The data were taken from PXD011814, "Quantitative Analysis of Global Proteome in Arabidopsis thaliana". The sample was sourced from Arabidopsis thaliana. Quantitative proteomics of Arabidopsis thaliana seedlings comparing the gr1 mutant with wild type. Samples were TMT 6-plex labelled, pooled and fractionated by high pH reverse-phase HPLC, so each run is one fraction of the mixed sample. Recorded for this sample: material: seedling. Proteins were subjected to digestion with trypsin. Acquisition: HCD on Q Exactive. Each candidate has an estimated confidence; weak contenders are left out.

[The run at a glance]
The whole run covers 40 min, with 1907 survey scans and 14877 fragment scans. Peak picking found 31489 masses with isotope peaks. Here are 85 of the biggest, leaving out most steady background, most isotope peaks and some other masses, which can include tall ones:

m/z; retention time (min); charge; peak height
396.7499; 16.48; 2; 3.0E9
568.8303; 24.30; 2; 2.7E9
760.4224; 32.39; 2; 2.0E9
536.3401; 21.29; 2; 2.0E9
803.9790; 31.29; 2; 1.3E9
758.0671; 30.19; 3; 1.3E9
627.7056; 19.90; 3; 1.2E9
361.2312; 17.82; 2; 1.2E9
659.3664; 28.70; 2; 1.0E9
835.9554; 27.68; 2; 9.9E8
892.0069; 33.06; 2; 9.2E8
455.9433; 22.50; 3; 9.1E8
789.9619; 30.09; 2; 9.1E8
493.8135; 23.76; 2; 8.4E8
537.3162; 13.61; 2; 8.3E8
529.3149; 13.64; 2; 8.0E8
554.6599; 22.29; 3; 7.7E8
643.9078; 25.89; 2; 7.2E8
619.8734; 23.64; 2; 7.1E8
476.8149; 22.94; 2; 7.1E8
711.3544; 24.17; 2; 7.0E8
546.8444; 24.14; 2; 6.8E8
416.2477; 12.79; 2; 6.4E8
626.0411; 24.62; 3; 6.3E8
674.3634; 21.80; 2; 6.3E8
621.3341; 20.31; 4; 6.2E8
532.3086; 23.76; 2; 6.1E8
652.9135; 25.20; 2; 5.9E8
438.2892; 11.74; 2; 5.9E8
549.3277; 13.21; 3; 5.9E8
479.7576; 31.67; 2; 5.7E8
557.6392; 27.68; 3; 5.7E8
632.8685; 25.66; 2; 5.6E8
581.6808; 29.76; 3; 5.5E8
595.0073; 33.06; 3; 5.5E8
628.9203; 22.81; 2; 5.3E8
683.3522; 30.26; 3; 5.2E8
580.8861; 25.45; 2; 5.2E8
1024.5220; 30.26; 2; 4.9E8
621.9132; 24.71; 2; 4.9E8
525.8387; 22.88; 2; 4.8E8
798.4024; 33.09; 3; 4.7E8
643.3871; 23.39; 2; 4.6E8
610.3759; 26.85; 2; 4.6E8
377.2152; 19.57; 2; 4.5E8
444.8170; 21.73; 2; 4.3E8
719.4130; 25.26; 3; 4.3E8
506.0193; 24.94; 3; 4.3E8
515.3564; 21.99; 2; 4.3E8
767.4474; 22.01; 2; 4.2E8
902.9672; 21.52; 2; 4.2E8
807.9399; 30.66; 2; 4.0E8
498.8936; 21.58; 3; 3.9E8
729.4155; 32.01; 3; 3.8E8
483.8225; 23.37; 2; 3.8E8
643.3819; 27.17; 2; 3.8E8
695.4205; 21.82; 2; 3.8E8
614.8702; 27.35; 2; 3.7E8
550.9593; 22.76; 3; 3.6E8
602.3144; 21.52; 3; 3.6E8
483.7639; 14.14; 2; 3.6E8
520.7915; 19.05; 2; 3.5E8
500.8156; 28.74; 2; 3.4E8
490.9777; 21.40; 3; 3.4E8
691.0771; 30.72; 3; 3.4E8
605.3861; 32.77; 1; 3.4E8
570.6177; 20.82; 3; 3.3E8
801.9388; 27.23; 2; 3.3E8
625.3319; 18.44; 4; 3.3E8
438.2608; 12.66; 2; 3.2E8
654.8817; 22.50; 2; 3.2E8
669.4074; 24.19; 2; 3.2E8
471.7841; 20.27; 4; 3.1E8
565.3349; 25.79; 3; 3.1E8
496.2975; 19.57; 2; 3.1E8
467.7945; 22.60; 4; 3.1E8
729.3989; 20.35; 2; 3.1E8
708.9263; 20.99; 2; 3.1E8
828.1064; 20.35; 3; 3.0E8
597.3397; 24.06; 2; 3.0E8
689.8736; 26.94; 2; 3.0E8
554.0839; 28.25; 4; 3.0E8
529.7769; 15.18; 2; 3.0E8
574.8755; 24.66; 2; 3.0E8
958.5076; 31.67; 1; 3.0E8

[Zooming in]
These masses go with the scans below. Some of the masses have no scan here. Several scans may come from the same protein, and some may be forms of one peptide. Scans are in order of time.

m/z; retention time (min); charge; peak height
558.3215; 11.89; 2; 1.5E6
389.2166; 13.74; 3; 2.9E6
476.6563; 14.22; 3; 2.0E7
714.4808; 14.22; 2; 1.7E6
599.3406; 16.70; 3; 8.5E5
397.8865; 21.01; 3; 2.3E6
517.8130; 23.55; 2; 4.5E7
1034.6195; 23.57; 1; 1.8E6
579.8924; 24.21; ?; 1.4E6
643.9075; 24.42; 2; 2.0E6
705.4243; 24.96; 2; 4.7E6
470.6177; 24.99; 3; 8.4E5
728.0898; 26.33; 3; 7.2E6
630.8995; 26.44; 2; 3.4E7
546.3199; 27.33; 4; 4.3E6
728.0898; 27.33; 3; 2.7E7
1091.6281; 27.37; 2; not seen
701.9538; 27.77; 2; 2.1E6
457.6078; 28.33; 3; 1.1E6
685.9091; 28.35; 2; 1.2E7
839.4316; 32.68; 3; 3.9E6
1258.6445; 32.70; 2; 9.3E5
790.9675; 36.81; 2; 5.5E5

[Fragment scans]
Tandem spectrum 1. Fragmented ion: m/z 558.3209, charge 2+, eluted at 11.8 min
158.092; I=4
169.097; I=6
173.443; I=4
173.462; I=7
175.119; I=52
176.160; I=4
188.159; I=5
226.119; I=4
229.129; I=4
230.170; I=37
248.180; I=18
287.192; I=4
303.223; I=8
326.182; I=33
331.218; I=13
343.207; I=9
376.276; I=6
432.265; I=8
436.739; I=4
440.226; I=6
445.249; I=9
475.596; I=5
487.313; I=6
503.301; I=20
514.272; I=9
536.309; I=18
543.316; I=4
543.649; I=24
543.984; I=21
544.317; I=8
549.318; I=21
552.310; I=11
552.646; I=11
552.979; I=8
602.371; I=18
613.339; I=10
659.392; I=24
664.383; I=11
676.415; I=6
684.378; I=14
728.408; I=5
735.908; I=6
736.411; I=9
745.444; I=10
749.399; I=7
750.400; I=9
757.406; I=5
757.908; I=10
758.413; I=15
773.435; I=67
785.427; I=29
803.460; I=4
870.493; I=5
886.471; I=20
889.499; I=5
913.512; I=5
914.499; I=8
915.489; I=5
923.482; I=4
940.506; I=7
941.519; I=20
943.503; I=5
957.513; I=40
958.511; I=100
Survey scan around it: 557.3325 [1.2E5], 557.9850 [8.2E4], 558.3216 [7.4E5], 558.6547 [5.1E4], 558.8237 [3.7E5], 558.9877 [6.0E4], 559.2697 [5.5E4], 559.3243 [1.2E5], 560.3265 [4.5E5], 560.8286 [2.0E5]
Peptide call: [+229.1629]-TTAVGNPAR (prob. 99%)
Protein: Serine acetyltransferase 3, mitochondrial (SAT3, Q39218) (or a close relative)
Peak identities: 158.092 y1-NH3+ | 169.097 int. PA | 175.119 y1+ | 229.129 y4++ | 230.170 cleaved tag | 303.223 a1+ | 326.182 y3-NH3+ | 331.218 b1+ | 343.207 y3+ | 432.265 b2+ | 440.226 y4-NH3+ | 503.301 b3+ | 514.272 y5+ | 549.318 prec-H2O++ | 602.371 b4+ | 613.339 y6+ | 659.392 b5+ | 684.378 y7+ | 745.444 a6+ | 773.435 b6+ | 785.427 y8+ | 870.493 b7+ | 941.519 b8+

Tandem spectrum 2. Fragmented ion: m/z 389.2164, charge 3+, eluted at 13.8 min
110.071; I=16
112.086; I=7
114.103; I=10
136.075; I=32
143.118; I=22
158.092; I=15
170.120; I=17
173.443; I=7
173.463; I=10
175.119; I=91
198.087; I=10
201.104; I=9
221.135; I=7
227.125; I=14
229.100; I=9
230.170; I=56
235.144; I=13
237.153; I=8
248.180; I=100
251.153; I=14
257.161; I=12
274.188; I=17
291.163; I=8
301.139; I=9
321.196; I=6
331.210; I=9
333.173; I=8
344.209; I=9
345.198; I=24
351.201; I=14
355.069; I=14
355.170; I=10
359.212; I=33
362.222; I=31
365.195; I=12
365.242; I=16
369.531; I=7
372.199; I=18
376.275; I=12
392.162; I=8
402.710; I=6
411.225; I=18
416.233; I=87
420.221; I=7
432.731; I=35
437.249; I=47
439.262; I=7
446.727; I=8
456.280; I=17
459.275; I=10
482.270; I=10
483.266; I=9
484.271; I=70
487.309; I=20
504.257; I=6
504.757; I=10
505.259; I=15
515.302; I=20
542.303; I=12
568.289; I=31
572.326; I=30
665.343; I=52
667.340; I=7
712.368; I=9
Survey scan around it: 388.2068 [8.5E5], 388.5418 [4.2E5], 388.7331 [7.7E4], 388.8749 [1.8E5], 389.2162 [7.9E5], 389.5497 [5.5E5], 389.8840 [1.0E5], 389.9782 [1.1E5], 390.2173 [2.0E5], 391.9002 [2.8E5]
Peptide call: [+229.1629]-DRPMYVR (prob. 99%)
Protein: hypothetical protein (AT9943_LOCUS5713, A0A7G2E7V6)
Peak identities: 112.086 R-NH3 immonium | 136.075 Y immonium | 158.092 y1-NH3+ | 175.119 y1+ | 230.170 cleaved tag | 251.153 b2++ | 257.161 y2-NH3+ | 274.188 y2+ | 291.163 b3-NH3++ | 333.173 y5++ | 345.198 b1+ | 365.195 b4++ | 392.162 int. PMY | 402.710 y6-NH3++ | 411.225 y6++ | 420.221 y3-NH3+ | 437.249 y3+ | 446.727 b5++ | 484.271 b2-NH3+ | 568.289 y4+ | 665.343 y5+ | 712.368 b4-NH3+

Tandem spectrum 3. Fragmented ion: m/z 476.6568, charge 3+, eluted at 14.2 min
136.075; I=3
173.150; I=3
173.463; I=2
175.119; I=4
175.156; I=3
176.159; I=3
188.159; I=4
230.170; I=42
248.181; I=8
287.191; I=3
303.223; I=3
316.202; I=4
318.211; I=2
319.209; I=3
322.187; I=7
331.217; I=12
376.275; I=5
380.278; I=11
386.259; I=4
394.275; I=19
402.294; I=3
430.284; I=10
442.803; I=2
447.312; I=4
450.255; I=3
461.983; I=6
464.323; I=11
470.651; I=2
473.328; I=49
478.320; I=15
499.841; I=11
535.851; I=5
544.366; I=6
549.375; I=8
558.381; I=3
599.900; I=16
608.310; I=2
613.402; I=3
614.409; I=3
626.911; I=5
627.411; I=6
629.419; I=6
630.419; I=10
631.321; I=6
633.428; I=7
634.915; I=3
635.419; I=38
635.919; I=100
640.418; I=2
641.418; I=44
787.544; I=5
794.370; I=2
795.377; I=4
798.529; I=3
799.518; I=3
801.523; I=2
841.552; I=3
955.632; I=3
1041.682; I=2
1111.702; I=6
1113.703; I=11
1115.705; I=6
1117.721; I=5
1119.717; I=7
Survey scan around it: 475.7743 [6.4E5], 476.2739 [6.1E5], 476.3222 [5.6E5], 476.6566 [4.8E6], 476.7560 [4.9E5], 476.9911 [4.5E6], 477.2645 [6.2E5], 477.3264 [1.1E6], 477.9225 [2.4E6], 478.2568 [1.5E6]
Peptide call: [+229.1629]-TVK[+229.1629]PAPK[+229.1629] (prob. 99%)
Protein: Large ribosomal subunit protein uL18z (RPL5A, Q8LBI1)
Peak identities: 230.170 cleaved tag | 303.223 a1+ | 331.217 b1+ | 376.275 y1+ | 394.275 b3++ | 402.294 a2+ | 430.284 b2+ | 442.803 b4++ | 470.651 prec-H2O+++ | 473.328 y2+ | 478.320 b5++ | 499.841 y5++ | 544.366 y3+ | 549.375 y6++ | 641.418 y4+ | 787.544 b3+ | 955.632 b5+

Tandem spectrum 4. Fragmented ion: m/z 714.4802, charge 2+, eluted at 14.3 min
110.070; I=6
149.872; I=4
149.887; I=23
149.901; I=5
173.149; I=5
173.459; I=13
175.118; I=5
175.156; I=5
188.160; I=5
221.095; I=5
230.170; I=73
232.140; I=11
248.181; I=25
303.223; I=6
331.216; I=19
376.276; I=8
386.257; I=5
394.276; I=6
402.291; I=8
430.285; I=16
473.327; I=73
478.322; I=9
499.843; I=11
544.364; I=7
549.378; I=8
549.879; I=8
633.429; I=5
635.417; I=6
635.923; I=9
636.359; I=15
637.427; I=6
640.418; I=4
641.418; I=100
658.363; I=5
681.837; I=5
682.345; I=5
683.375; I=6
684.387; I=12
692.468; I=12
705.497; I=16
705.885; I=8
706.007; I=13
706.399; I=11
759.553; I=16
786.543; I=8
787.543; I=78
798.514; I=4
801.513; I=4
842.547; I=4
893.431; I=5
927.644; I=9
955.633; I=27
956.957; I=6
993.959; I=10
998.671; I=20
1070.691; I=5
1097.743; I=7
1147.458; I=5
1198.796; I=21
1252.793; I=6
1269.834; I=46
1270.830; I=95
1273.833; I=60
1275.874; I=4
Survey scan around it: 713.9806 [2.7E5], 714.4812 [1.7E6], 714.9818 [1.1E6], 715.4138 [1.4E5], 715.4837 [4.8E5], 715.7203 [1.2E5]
Same neutral mass as scan 3, in a different charge state and at about the same time. Recurring here: that scan's b5+, b5++, y1+, y2+, y3+, y4+, y5++ and y6++.
Peptide call: [+229.1629]-TVK[+229.1629]PAPK[+229.1629] (prob. 99%)
Protein: Large ribosomal subunit protein uL18z (RPL5A, Q8LBI1)
Peak identities: 230.170 cleaved tag | 303.223 a1+ | 331.216 b1+ | 376.276 y1+ | 402.291 a2+ | 430.285 b2+ | 473.327 y2+ | 478.322 b5++ | 499.843 y5++ | 544.364 y3+ | 549.378 y6++ | 549.879 y6++ M+1 | 641.418 y4+ | 759.553 a3+ | 787.543 b3+ | 927.644 a5+ | 955.633 b5+ | 998.671 y5+ | 1097.743 y6+

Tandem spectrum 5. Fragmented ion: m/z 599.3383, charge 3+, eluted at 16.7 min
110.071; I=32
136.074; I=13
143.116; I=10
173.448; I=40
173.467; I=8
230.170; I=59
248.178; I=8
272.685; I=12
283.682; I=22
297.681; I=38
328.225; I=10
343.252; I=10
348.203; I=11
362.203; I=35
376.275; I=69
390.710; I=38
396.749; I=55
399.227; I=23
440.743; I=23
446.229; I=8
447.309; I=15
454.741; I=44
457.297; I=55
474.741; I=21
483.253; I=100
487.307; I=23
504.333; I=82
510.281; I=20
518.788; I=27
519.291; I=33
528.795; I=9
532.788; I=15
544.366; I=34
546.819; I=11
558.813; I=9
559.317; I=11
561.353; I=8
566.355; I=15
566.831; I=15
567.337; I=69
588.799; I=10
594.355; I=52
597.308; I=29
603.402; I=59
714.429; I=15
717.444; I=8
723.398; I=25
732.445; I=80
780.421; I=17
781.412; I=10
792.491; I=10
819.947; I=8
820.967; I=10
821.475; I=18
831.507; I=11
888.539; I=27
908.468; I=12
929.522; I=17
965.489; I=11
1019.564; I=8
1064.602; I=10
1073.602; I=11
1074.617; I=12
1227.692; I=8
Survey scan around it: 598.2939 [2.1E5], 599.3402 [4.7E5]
Peptide call: [+229.1629]-LNHEGQGVEVQK[+229.1629] (prob. 99%)
Protein: GPI transamidase component family protein / Gaa1-like family protein (At5g19130, F4JZM4)
Peak identities: 110.071 H immonium | 230.170 cleaved tag | 297.681 b3++ | 343.252 b1+ | 362.203 b4++ | 376.275 y1+ | 390.710 b5++ | 446.229 b6-NH3++ | 454.741 b6++ | 457.297 b2+ | 474.741 b7-NH3++ | 483.253 b7++ | 487.307 y2-NH3+ | 504.333 y2+ | 528.795 y8-NH3++ | 532.788 b8++ | 566.355 a3+ | 588.799 b9-NH3++ | 594.355 b3+ | 597.308 b9++ | 603.402 y3+ | 714.429 y4-H2O+ | 723.398 b4+ | 732.445 y4+ | 780.421 b5+ | 831.507 y5+ | 888.539 y6+ | 908.468 b6+ | 965.489 b7+

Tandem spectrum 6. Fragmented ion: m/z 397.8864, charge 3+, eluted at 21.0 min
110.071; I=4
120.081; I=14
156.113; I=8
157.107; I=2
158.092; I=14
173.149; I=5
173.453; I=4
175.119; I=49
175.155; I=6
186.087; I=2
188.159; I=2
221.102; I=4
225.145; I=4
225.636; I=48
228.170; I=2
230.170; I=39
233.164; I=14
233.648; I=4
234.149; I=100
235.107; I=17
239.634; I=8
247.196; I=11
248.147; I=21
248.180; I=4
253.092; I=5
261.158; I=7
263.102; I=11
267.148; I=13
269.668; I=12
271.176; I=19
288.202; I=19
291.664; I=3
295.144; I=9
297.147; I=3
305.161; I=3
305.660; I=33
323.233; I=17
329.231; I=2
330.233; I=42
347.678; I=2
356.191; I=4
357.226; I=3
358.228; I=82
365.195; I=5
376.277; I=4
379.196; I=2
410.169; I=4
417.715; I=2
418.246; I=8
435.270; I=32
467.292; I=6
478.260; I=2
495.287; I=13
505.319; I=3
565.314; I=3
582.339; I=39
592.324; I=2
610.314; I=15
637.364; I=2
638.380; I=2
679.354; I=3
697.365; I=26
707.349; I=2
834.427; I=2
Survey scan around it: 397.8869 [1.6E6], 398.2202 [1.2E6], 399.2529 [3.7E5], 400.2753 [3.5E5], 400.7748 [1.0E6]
Peptide call: [+229.1629]-QHDFFLR (prob. 99%)
Protein: GPI transamidase component family protein / Gaa1-like family protein (At5g19130, F4JZM4)
Peak identities: 110.071 H immonium | 120.081 F immonium | 157.107 y1-H2O+ | 158.092 y1-NH3+ | 175.119 y1+ | 230.170 cleaved tag | 233.164 int. FL-CO | 235.107 int. DF-CO | 239.634 b2-NH3++ | 248.147 b2++ | 253.092 int. HD | 261.158 int. FL | 263.102 int. DF | 267.148 int. FF-CO | 271.176 y2-NH3+ | 288.202 y2+ | 295.144 int. FF | 297.147 b3-NH3++ | 305.660 b3++ | 330.233 a1+ | 358.228 b1+ | 379.196 b4++ | 410.169 int. DFF | 417.715 y6++ | 418.246 y3-NH3+ | 435.270 y3+ | 467.292 a2+ | 478.260 b2-NH3+ | 495.287 b2+ | 565.314 y4-NH3+ | 582.339 y4+ | 610.314 b3+ | 679.354 y5-H2O+ | 697.365 y5+ | 834.427 y6+

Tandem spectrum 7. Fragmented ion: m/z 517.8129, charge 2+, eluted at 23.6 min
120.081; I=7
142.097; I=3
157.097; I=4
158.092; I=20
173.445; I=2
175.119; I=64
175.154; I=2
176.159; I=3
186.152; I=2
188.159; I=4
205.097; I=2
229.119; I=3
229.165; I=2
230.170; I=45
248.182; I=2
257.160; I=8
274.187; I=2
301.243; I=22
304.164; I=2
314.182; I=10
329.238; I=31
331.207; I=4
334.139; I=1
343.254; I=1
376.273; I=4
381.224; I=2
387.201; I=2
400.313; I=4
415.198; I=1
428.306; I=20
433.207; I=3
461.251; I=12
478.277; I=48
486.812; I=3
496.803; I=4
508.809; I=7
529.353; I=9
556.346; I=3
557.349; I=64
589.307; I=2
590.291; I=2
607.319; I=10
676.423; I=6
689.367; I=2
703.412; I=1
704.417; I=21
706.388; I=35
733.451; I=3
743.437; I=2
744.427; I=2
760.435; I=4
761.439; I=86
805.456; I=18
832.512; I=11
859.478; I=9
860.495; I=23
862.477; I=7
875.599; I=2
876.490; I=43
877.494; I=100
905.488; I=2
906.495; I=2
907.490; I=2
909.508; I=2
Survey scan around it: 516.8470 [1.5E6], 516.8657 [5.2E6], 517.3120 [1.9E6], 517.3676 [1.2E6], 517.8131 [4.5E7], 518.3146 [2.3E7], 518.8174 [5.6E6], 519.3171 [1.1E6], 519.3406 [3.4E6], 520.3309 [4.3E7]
Peptide call: [+229.1629]-VVEFGVR (prob. 99%)
Protein: Glutamyl-tRNA(Gln) amidotransferase subunit B, chloroplastic/mitochondrial (GATB, Q9FV81)
Peak identities: 120.081 F immonium | 157.097 int. GV | 158.092 y1-NH3+ | 175.119 y1+ | 205.097 int. FG | 229.119 int. VE | 230.170 cleaved tag | 257.160 y2-NH3+ | 274.187 y2+ | 301.243 a1+ | 304.164 y5++ | 314.182 y3-NH3+ | 329.238 b1+ | 331.207 y3+ | 334.139 int. EFG | 400.313 a2+ | 428.306 b2+ | 433.207 int. VEFG | 461.251 y4-NH3+ | 478.277 y4+ | 508.809 prec-H2O++ | 529.353 a3+ | 557.349 b3+ | 589.307 y5-H2O+ | 590.291 y5-NH3+ | 607.319 y5+ | 676.423 a4+ | 689.367 y6-NH3+ | 704.417 b4+ | 706.388 y6+ | 761.439 b5+

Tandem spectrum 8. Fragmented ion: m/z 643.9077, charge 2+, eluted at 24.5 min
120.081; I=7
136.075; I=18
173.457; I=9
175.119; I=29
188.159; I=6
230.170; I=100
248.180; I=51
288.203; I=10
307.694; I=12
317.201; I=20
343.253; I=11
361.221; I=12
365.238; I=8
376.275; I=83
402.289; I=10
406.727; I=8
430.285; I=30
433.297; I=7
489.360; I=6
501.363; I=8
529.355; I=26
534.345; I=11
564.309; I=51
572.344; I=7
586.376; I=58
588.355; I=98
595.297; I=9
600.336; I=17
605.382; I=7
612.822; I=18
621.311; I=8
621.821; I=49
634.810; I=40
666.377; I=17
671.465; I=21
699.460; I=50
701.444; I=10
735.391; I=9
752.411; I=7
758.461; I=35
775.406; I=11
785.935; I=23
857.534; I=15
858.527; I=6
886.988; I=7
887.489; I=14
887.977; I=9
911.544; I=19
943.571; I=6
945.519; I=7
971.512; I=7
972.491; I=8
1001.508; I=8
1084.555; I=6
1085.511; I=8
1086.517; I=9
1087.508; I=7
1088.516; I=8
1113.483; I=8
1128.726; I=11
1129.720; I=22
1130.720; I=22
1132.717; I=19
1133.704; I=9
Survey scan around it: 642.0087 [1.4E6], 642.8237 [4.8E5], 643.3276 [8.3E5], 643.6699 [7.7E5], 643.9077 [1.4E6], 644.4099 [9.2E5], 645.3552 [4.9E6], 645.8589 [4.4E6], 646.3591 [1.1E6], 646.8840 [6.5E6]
Peptide call: [+229.1629]-SLVGIPDK[+229.1629] (prob. 99%)
Protein: 65-kDa microtubule-associated protein 1 (MAP65-1, Q9FLP0)
Peak identities: 230.170 cleaved tag | 317.201 b1+ | 376.275 y1+ | 402.289 a2+ | 430.285 b2+ | 501.363 a3+ | 529.355 b3+ | 586.376 b4+ | 588.355 y3+ | 671.465 a5+ | 699.460 b5+ | 701.444 y4+ | 758.461 y5+ | 857.534 y6+ | 911.544 b7+

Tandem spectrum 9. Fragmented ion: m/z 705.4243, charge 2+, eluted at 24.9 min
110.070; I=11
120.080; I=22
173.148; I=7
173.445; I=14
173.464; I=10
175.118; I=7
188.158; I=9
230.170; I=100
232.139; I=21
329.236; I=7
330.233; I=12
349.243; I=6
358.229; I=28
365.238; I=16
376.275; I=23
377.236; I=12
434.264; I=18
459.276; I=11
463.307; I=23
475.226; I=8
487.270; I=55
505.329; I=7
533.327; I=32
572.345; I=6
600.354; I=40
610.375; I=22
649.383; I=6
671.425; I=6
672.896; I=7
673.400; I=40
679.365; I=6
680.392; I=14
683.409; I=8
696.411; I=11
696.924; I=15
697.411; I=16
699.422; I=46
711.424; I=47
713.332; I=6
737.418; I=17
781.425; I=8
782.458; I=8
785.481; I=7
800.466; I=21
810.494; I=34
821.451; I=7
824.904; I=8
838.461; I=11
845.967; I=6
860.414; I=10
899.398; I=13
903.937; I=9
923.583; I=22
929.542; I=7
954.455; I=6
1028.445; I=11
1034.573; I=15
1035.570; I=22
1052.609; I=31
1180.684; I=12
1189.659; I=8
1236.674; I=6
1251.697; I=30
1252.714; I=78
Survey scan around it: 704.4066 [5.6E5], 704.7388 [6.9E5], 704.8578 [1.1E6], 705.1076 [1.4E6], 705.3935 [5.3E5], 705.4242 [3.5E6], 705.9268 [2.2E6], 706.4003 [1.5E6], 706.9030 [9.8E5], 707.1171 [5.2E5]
Peptide call: [+229.1629]-QELVTFSK[+229.1629] (prob. 99%)
Protein: Lysine-specific demethylase JMJ30 (JMJ30, Q8RWR1)
Peak identities: 120.080 F immonium | 230.170 cleaved tag | 330.233 a1+ | 358.229 b1+ | 376.275 y1+ | 459.276 a2+ | 463.307 y2+ | 487.270 b2+ | 600.354 b3+ | 610.375 y3+ | 671.425 a4+ | 696.411 prec-H2O++ | 699.422 b4+ | 711.424 y4+ | 782.458 b5-H2O+ | 800.466 b5+ | 810.494 y5+ | 923.583 y6+ | 1034.573 b7+ | 1052.609 y7+

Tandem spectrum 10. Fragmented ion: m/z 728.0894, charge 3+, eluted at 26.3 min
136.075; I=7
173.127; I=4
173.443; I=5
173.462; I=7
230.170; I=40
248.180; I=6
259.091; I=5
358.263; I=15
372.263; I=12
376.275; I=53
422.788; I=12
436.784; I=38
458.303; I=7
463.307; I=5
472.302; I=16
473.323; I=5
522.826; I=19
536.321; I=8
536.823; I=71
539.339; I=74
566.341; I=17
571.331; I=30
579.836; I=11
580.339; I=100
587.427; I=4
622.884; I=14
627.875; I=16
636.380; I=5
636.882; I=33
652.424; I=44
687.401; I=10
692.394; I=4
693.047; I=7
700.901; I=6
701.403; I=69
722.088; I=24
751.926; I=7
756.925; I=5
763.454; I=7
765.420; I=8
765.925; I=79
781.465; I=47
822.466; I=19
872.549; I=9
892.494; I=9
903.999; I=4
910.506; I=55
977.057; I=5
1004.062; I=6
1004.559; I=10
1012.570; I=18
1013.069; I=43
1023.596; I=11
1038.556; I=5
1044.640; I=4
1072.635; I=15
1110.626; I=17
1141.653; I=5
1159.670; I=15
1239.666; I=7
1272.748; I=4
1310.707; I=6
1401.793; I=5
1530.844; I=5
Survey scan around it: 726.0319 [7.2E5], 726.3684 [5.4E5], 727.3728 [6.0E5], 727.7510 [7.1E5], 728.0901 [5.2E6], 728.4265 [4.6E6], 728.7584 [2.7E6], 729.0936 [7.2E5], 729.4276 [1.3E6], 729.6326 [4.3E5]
Peptide call: [+229.1629]-K[+229.1629]GVEAESIEELYK[+229.1629] (prob. 99%)
Protein: Large ribosomal subunit protein uL18z (RPL5A, Q8LBI1)
Peak identities: 136.075 Y immonium | 230.170 cleaved tag | 259.091 int. EE | 358.263 y1-H2O+ | 372.263 b3++ | 376.275 y1+ | 436.784 b4++ | 472.302 b5++ | 536.823 b6++ | 539.339 y2+ | 571.331 b7-H2O++ | 580.339 b7++ | 587.427 b1+ | 627.875 b8-H2O++ | 636.882 b8++ | 652.424 y3+ | 692.394 b9-H2O++ | 701.403 b9++ | 722.088 prec-H2O+++ | 756.925 b10-H2O++ | 763.454 y4-H2O+ | 765.925 b10++ | 781.465 y4+ | 822.466 b11++ | 892.494 y5-H2O+ | 903.999 b12++ | 910.506 y5+ | 1023.596 y6+ | 1044.640 a6+ | 1072.635 b6+ | 1110.626 y7+ | 1141.653 b7-H2O+ | 1159.670 b7+ | 1239.666 y8+ | 1272.748 b8+ | 1310.707 y9+ | 1401.793 b9+ | 1530.844 b10+

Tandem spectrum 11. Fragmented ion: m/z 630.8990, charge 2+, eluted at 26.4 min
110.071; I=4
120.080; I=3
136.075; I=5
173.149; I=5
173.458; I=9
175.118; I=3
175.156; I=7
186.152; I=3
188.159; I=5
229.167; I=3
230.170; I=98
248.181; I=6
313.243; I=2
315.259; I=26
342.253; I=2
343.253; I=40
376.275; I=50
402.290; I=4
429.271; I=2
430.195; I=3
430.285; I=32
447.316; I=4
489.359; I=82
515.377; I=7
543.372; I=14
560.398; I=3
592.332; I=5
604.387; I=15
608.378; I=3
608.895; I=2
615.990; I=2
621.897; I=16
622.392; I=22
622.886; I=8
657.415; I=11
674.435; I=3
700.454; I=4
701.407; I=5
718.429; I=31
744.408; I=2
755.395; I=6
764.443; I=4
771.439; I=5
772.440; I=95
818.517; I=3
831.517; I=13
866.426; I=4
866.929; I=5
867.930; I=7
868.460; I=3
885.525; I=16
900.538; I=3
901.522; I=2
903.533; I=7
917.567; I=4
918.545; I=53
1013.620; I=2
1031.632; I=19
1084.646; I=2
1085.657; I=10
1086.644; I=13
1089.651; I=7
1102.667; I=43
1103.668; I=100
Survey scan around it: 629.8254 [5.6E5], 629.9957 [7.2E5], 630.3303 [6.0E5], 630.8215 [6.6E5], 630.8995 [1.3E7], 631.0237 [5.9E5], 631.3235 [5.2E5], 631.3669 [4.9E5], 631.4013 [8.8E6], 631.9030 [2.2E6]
Peptide call: [+229.1629]-LSINDIK[+229.1629] (prob. 99%)
Protein: Glutamyl-tRNA(Gln) amidotransferase subunit B, chloroplastic/mitochondrial (GATB, Q9FV81)
Peak identities: 230.170 cleaved tag | 315.259 a1+ | 343.253 b1+ | 376.275 y1+ | 402.290 a2+ | 430.195 int. SIND | 430.285 b2+ | 489.359 y2+ | 515.377 a3+ | 543.372 b3+ | 604.387 y3+ | 621.897 prec-H2O++ | 622.392 prec-NH3++ | 657.415 b4+ | 701.407 y4-NH3+ | 718.429 y4+ | 772.440 b5+ | 831.517 y5+ | 885.525 b6+ | 900.538 y6-H2O+ | 901.522 y6-NH3+ | 918.545 y6+

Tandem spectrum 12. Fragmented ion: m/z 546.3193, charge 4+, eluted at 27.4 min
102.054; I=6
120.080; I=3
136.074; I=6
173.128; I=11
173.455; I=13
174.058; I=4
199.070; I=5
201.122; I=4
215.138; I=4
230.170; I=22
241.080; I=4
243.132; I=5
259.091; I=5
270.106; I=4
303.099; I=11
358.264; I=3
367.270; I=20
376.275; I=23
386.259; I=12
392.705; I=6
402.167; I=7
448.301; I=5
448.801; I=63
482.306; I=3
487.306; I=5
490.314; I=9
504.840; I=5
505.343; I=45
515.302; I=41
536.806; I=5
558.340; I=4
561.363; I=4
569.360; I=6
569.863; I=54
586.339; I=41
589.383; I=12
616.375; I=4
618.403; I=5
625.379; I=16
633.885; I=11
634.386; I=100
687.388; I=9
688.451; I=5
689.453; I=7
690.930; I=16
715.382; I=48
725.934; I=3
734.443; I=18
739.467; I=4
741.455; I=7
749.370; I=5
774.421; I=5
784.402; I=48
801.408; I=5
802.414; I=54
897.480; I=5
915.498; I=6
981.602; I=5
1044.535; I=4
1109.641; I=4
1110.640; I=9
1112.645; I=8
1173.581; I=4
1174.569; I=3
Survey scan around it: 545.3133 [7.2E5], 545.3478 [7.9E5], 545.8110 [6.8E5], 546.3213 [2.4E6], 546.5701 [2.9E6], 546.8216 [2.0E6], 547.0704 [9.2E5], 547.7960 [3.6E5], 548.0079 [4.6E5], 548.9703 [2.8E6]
Peptide call: [+229.1629]-GVEAESIEELYK[+229.1629]K[+229.1629] (prob. 99%)
Protein: Large ribosomal subunit protein uL18z (RPL5A, Q8LBI1)
Peak identities: 102.054 E immonium | 136.074 Y immonium | 173.128 int. SI-CO | 201.122 int. SI | 215.138 int. IE-CO | 230.170 cleaved tag | 241.080 int. EE-H2O | 243.132 int. IE | 259.091 int. EE | 358.264 a2+ | 367.270 y2++ | 376.275 y1+ | 386.259 b2+ | 448.801 y3++ | 487.306 a3+ | 505.343 y4++ | 515.302 b3+ | 558.340 a4+ | 569.863 y5++ | 586.339 b4+ | 625.379 y6-H2O++ | 634.386 y6++ | 687.388 a5+ | 690.930 y7++ | 715.382 b5+ | 725.934 y8-NH3++ | 734.443 y8++ | 774.421 a6+ | 784.402 b6-H2O+ | 802.414 b6+ | 897.480 b7-H2O+ | 915.498 b7+ | 1044.535 b8+ | 1173.581 b9+

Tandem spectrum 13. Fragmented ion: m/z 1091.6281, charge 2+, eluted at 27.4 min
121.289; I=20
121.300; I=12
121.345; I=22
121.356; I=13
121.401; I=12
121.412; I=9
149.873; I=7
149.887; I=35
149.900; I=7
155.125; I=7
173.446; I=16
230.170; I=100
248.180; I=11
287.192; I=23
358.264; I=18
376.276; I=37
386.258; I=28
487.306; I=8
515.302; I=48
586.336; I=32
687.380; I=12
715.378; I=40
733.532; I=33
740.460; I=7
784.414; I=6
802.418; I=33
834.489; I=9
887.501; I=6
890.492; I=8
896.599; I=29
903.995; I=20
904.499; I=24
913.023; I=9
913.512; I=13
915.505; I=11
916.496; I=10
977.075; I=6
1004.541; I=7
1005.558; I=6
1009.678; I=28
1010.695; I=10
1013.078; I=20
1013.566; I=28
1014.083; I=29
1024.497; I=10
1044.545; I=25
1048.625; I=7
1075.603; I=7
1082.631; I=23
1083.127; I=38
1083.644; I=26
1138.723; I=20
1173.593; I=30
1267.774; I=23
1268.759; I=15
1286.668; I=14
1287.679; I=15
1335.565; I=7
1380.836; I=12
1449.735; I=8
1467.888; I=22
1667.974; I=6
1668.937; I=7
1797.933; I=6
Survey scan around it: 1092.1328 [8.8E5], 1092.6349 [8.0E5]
The same neutral mass as scan 12, in a different charge state and at about the same time. Recurring here: scan 12's b3+, b4+, b5+, b6+, b7+, b8+, b9+ and y1+.
Peptide call: [+229.1629]-GVEAESIEELYK[+229.1629]K[+229.1629] (prob. 99%)
Protein: Large ribosomal subunit protein uL18z (RPL5A, Q8LBI1)
Peak identities: 230.170 cleaved tag | 287.192 b1+ | 358.264 a2+ | 376.276 y1+ | 386.258 b2+ | 487.306 a3+ | 515.302 b3+ | 586.336 b4+ | 715.378 b5+ | 733.532 y2+ | 784.414 b6-H2O+ | 802.418 b6+ | 834.489 y10++ | 887.501 a7+ | 890.492 y11-NH3++ | 896.599 y3+ | 903.995 b12++ | 904.499 b12++ M+1 | 915.505 b7+ | 1009.678 y4+ | 1044.545 b8+ | 1082.631 prec-H2O++ | 1083.127 prec-NH3++ | 1138.723 y5+ | 1173.593 b9+ | 1267.774 y6+ | 1286.668 b10+ | 1287.679 b10+ M+1 | 1380.836 y7+ | 1449.735 b11+ | 1467.888 y8+ | 1667.974 y10+

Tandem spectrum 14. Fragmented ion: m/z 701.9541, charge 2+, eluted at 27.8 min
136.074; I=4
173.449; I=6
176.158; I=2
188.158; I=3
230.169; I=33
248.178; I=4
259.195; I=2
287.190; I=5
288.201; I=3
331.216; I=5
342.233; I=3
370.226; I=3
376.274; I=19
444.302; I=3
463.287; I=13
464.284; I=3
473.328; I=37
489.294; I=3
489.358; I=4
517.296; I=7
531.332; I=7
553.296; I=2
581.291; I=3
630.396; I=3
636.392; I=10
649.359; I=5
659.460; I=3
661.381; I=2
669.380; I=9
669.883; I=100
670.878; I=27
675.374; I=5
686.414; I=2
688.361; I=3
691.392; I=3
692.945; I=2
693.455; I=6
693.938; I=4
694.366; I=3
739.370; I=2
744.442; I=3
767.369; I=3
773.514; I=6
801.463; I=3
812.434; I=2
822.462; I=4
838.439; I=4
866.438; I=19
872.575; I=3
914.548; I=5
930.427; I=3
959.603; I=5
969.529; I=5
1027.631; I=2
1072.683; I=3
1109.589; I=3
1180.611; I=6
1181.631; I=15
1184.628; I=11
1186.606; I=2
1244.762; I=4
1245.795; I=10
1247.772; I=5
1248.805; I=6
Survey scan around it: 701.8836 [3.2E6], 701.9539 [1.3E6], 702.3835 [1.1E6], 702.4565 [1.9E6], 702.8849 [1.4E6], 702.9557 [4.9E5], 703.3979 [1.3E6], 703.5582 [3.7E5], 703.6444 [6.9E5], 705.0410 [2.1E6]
Peptide call: [+229.1629]-TLSVNGILK[+229.1629] (prob. 99%)
Protein: Outer envelope pore protein 37, chloroplastic (OEP37, O80565)
Peak identities: 230.169 cleaved tag | 331.216 b1+ | 376.274 y1+ | 444.302 b2+ | 489.358 y2+ | 531.332 b3+ | 630.396 b4+ | 659.460 y4+ | 692.945 prec-H2O++ | 744.442 b5+ | 773.514 y5+ | 801.463 b6+ | 872.575 y6+ | 914.548 b7+ | 959.603 y7+ | 1027.631 b8+ | 1072.683 y8+
Likely also present: [+229.1629]-GM[+15.9949]FWYPK[+229.1629] [z=2] - 473.328 y2+ | 581.291 b3+ | 636.392 y3+ | 767.369 b4+ | 822.462 y4+

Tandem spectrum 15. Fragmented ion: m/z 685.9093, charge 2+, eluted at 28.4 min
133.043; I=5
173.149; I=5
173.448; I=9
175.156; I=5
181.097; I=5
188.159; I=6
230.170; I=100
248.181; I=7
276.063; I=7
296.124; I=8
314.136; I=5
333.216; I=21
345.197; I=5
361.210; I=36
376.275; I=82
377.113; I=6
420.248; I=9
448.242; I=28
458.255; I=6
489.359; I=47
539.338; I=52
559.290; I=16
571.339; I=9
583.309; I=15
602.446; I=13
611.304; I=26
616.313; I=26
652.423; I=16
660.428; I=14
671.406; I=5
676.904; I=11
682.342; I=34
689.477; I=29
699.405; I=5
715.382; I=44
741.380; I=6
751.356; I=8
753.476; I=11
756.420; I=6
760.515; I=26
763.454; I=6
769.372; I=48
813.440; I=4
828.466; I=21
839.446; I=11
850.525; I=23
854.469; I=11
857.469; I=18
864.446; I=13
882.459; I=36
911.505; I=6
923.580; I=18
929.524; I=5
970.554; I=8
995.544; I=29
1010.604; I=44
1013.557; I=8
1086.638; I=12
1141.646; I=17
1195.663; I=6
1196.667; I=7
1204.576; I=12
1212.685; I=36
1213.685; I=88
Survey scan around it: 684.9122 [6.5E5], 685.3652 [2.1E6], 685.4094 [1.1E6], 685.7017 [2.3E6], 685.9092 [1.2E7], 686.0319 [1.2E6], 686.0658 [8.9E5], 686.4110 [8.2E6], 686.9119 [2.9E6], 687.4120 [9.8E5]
Peptide call: [+229.1629]-MSYASILK[+229.1629] (prob. 99%)
Protein: Uncharacterized protein (AN1_LOCUS24596, A0A5S9YAR6)
Peak identities: 230.170 cleaved tag | 333.216 a1+ | 361.210 b1+ | 376.275 y1+ | 420.248 a2+ | 448.242 b2+ | 489.359 y2+ | 583.309 a3+ | 602.446 y3+ | 611.304 b3+ | 676.904 prec-H2O++ | 682.342 b4+ | 689.477 y4+ | 741.380 a5+ | 751.356 b5-H2O+ | 760.515 y5+ | 769.372 b5+ | 854.469 a6+ | 864.446 b6-H2O+ | 882.459 b6+ | 923.580 y6+ | 995.544 b7+ | 1010.604 y7+

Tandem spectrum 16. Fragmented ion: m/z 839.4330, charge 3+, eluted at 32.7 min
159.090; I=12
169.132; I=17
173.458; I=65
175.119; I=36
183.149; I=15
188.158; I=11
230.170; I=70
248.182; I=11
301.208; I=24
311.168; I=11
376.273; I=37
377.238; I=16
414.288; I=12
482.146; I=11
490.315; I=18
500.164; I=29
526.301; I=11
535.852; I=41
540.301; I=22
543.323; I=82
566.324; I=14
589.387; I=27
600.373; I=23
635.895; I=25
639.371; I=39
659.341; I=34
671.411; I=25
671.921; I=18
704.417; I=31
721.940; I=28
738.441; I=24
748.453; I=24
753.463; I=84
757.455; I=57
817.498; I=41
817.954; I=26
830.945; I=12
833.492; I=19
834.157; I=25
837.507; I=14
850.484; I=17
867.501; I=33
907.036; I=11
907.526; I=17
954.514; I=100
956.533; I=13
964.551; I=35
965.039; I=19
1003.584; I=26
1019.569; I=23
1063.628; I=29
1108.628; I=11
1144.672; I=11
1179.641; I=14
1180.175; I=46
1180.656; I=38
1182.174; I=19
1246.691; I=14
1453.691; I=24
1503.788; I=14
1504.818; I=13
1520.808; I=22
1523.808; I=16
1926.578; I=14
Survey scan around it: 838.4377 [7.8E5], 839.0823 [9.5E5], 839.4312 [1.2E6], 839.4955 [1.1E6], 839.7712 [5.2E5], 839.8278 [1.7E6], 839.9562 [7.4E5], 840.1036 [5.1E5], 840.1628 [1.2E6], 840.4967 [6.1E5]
Peptide call: [+229.1629]-FYVVTDPGDDDPVNPIPGTLR (prob. 99%)
Protein: Probable pectate lyase 8 (At3g07010, Q9M8Z8)
Peak identities: 175.119 y1+ | 230.170 cleaved tag | 377.238 b1+ | 500.164 int. PGDDD | 526.301 y5-NH3+ | 540.301 b2+ | 543.323 y5+ | 639.371 b3+ | 738.441 b4+ | 753.463 y7+ | 850.484 y8-NH3+ | 867.501 y8+ | 954.514 b6+ | 1063.628 y10+

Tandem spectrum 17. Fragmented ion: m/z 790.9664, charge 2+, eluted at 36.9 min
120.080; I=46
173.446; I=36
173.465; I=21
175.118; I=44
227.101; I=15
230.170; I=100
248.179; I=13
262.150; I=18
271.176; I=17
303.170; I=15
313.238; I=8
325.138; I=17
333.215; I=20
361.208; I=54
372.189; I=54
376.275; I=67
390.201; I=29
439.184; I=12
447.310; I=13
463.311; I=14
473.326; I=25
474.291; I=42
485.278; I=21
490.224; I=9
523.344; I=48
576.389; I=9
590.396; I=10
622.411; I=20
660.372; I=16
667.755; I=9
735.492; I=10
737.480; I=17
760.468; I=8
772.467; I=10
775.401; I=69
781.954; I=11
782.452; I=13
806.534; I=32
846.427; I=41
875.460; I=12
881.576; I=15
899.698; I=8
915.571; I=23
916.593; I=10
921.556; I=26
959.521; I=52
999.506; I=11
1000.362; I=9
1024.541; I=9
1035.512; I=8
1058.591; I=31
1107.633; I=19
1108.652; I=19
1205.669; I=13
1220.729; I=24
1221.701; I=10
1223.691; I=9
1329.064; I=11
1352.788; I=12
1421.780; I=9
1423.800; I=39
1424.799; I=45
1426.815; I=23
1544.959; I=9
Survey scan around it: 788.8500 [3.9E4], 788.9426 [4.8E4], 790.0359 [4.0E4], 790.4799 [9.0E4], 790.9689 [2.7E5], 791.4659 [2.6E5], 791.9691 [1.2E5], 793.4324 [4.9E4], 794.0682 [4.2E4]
Peptide call: [+229.1629]-MLWDALVFK[+229.1629] (prob. 99%)
Protein: Long chain acyl-CoA synthetase 8 (LACS8, Q9SJD4)
Peak identities: 120.080 F immonium | 230.170 cleaved tag | 333.215 a1+ | 361.208 b1+ | 376.275 y1+ | 474.291 b2+ | 523.344 y2+ | 622.411 y3+ | 660.372 b3+ | 735.492 y4+ | 775.401 b4+ | 781.954 prec-H2O++ | 782.452 prec-NH3++ | 806.534 y5+ | 846.427 b5+ | 921.556 y6+ | 959.521 b6+ | 1058.591 b7+ | 1107.633 y7+ | 1205.669 b8+ | 1220.729 y8+

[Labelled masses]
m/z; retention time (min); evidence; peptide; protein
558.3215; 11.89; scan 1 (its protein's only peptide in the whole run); [+229.1629]-TTAVGNPAR; SAT3 (or a close relative) (rests on one peptide)
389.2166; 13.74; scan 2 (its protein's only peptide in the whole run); [+229.1629]-DRPMYVR; hypothetical protein (A0A7G2E7V6) (rests on one peptide)
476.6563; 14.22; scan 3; [+229.1629]-TVK[+229.1629]PAPK[+229.1629]; RPL5A
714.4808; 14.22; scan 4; [+229.1629]-TVK[+229.1629]PAPK[+229.1629]; RPL5A
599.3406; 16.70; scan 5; [+229.1629]-LNHEGQGVEVQK[+229.1629]; GPI transamidase component family protein / Gaa1-like family protein (F4JZM4)
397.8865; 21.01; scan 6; [+229.1629]-QHDFFLR; GPI transamidase component family protein / Gaa1-like family protein (F4JZM4)
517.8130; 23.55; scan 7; [+229.1629]-VVEFGVR; GATB
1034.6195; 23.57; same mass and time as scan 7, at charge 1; [+229.1629]-VVEFGVR; GATB
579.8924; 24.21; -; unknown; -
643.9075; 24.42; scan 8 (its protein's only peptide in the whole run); [+229.1629]-SLVGIPDK[+229.1629]; MAP65-1 (rests on one peptide)
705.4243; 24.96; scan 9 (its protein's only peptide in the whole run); [+229.1629]-QELVTFSK[+229.1629]; JMJ30 (rests on one peptide)
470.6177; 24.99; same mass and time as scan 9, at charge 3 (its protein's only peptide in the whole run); [+229.1629]-QELVTFSK[+229.1629]; JMJ30 (rests on one peptide)
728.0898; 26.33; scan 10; [+229.1629]-K[+229.1629]GVEAESIEELYK[+229.1629]; RPL5A
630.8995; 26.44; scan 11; [+229.1629]-LSINDIK[+229.1629]; GATB
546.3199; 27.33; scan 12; [+229.1629]-GVEAESIEELYK[+229.1629]K[+229.1629]; RPL5A
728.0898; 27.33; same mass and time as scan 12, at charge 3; [+229.1629]-GVEAESIEELYK[+229.1629]K[+229.1629]; RPL5A
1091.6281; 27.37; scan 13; [+229.1629]-GVEAESIEELYK[+229.1629]K[+229.1629]; RPL5A
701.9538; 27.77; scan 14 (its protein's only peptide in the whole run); [+229.1629]-TLSVNGILK[+229.1629]; OEP37 (rests on one peptide)
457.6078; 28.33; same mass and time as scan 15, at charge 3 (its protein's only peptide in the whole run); [+229.1629]-MSYASILK[+229.1629]; Uncharacterized protein (A0A5S9YAR6) (rests on one peptide)
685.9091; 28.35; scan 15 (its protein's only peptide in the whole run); [+229.1629]-MSYASILK[+229.1629]; Uncharacterized protein (A0A5S9YAR6) (rests on one peptide)
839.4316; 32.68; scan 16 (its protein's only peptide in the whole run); [+229.1629]-FYVVTDPGDDDPVNPIPGTLR; At3g07010 (rests on one peptide)
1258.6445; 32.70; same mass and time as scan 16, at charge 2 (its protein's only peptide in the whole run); [+229.1629]-FYVVTDPGDDDPVNPIPGTLR; At3g07010 (rests on one peptide)
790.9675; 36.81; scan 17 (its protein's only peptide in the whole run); [+229.1629]-MLWDALVFK[+229.1629]; LACS8 (rests on one peptide)

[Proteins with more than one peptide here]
- Scans 3, 4, 10, 12 and 13: 3 peptides of Large ribosomal subunit protein uL18z (RPL5A, Q8LBI1). These scans cover residues 228-241 and 255-261 of its 301 residues.
- Scans 5 and 6: 2 peptides of GPI transamidase component family protein / Gaa1-like family protein (At5g19130, F4JZM4). These scans cover residues 98-109 and 410-416 of its 699 residues.
- Scans 7 and 11: 2 peptides of Glutamyl-tRNA(Gln) amidotransferase subunit B, chloroplastic/mitochondrial (GATB, Q9FV81). These scans cover residues 122-128 and 431-437 of its 550 residues.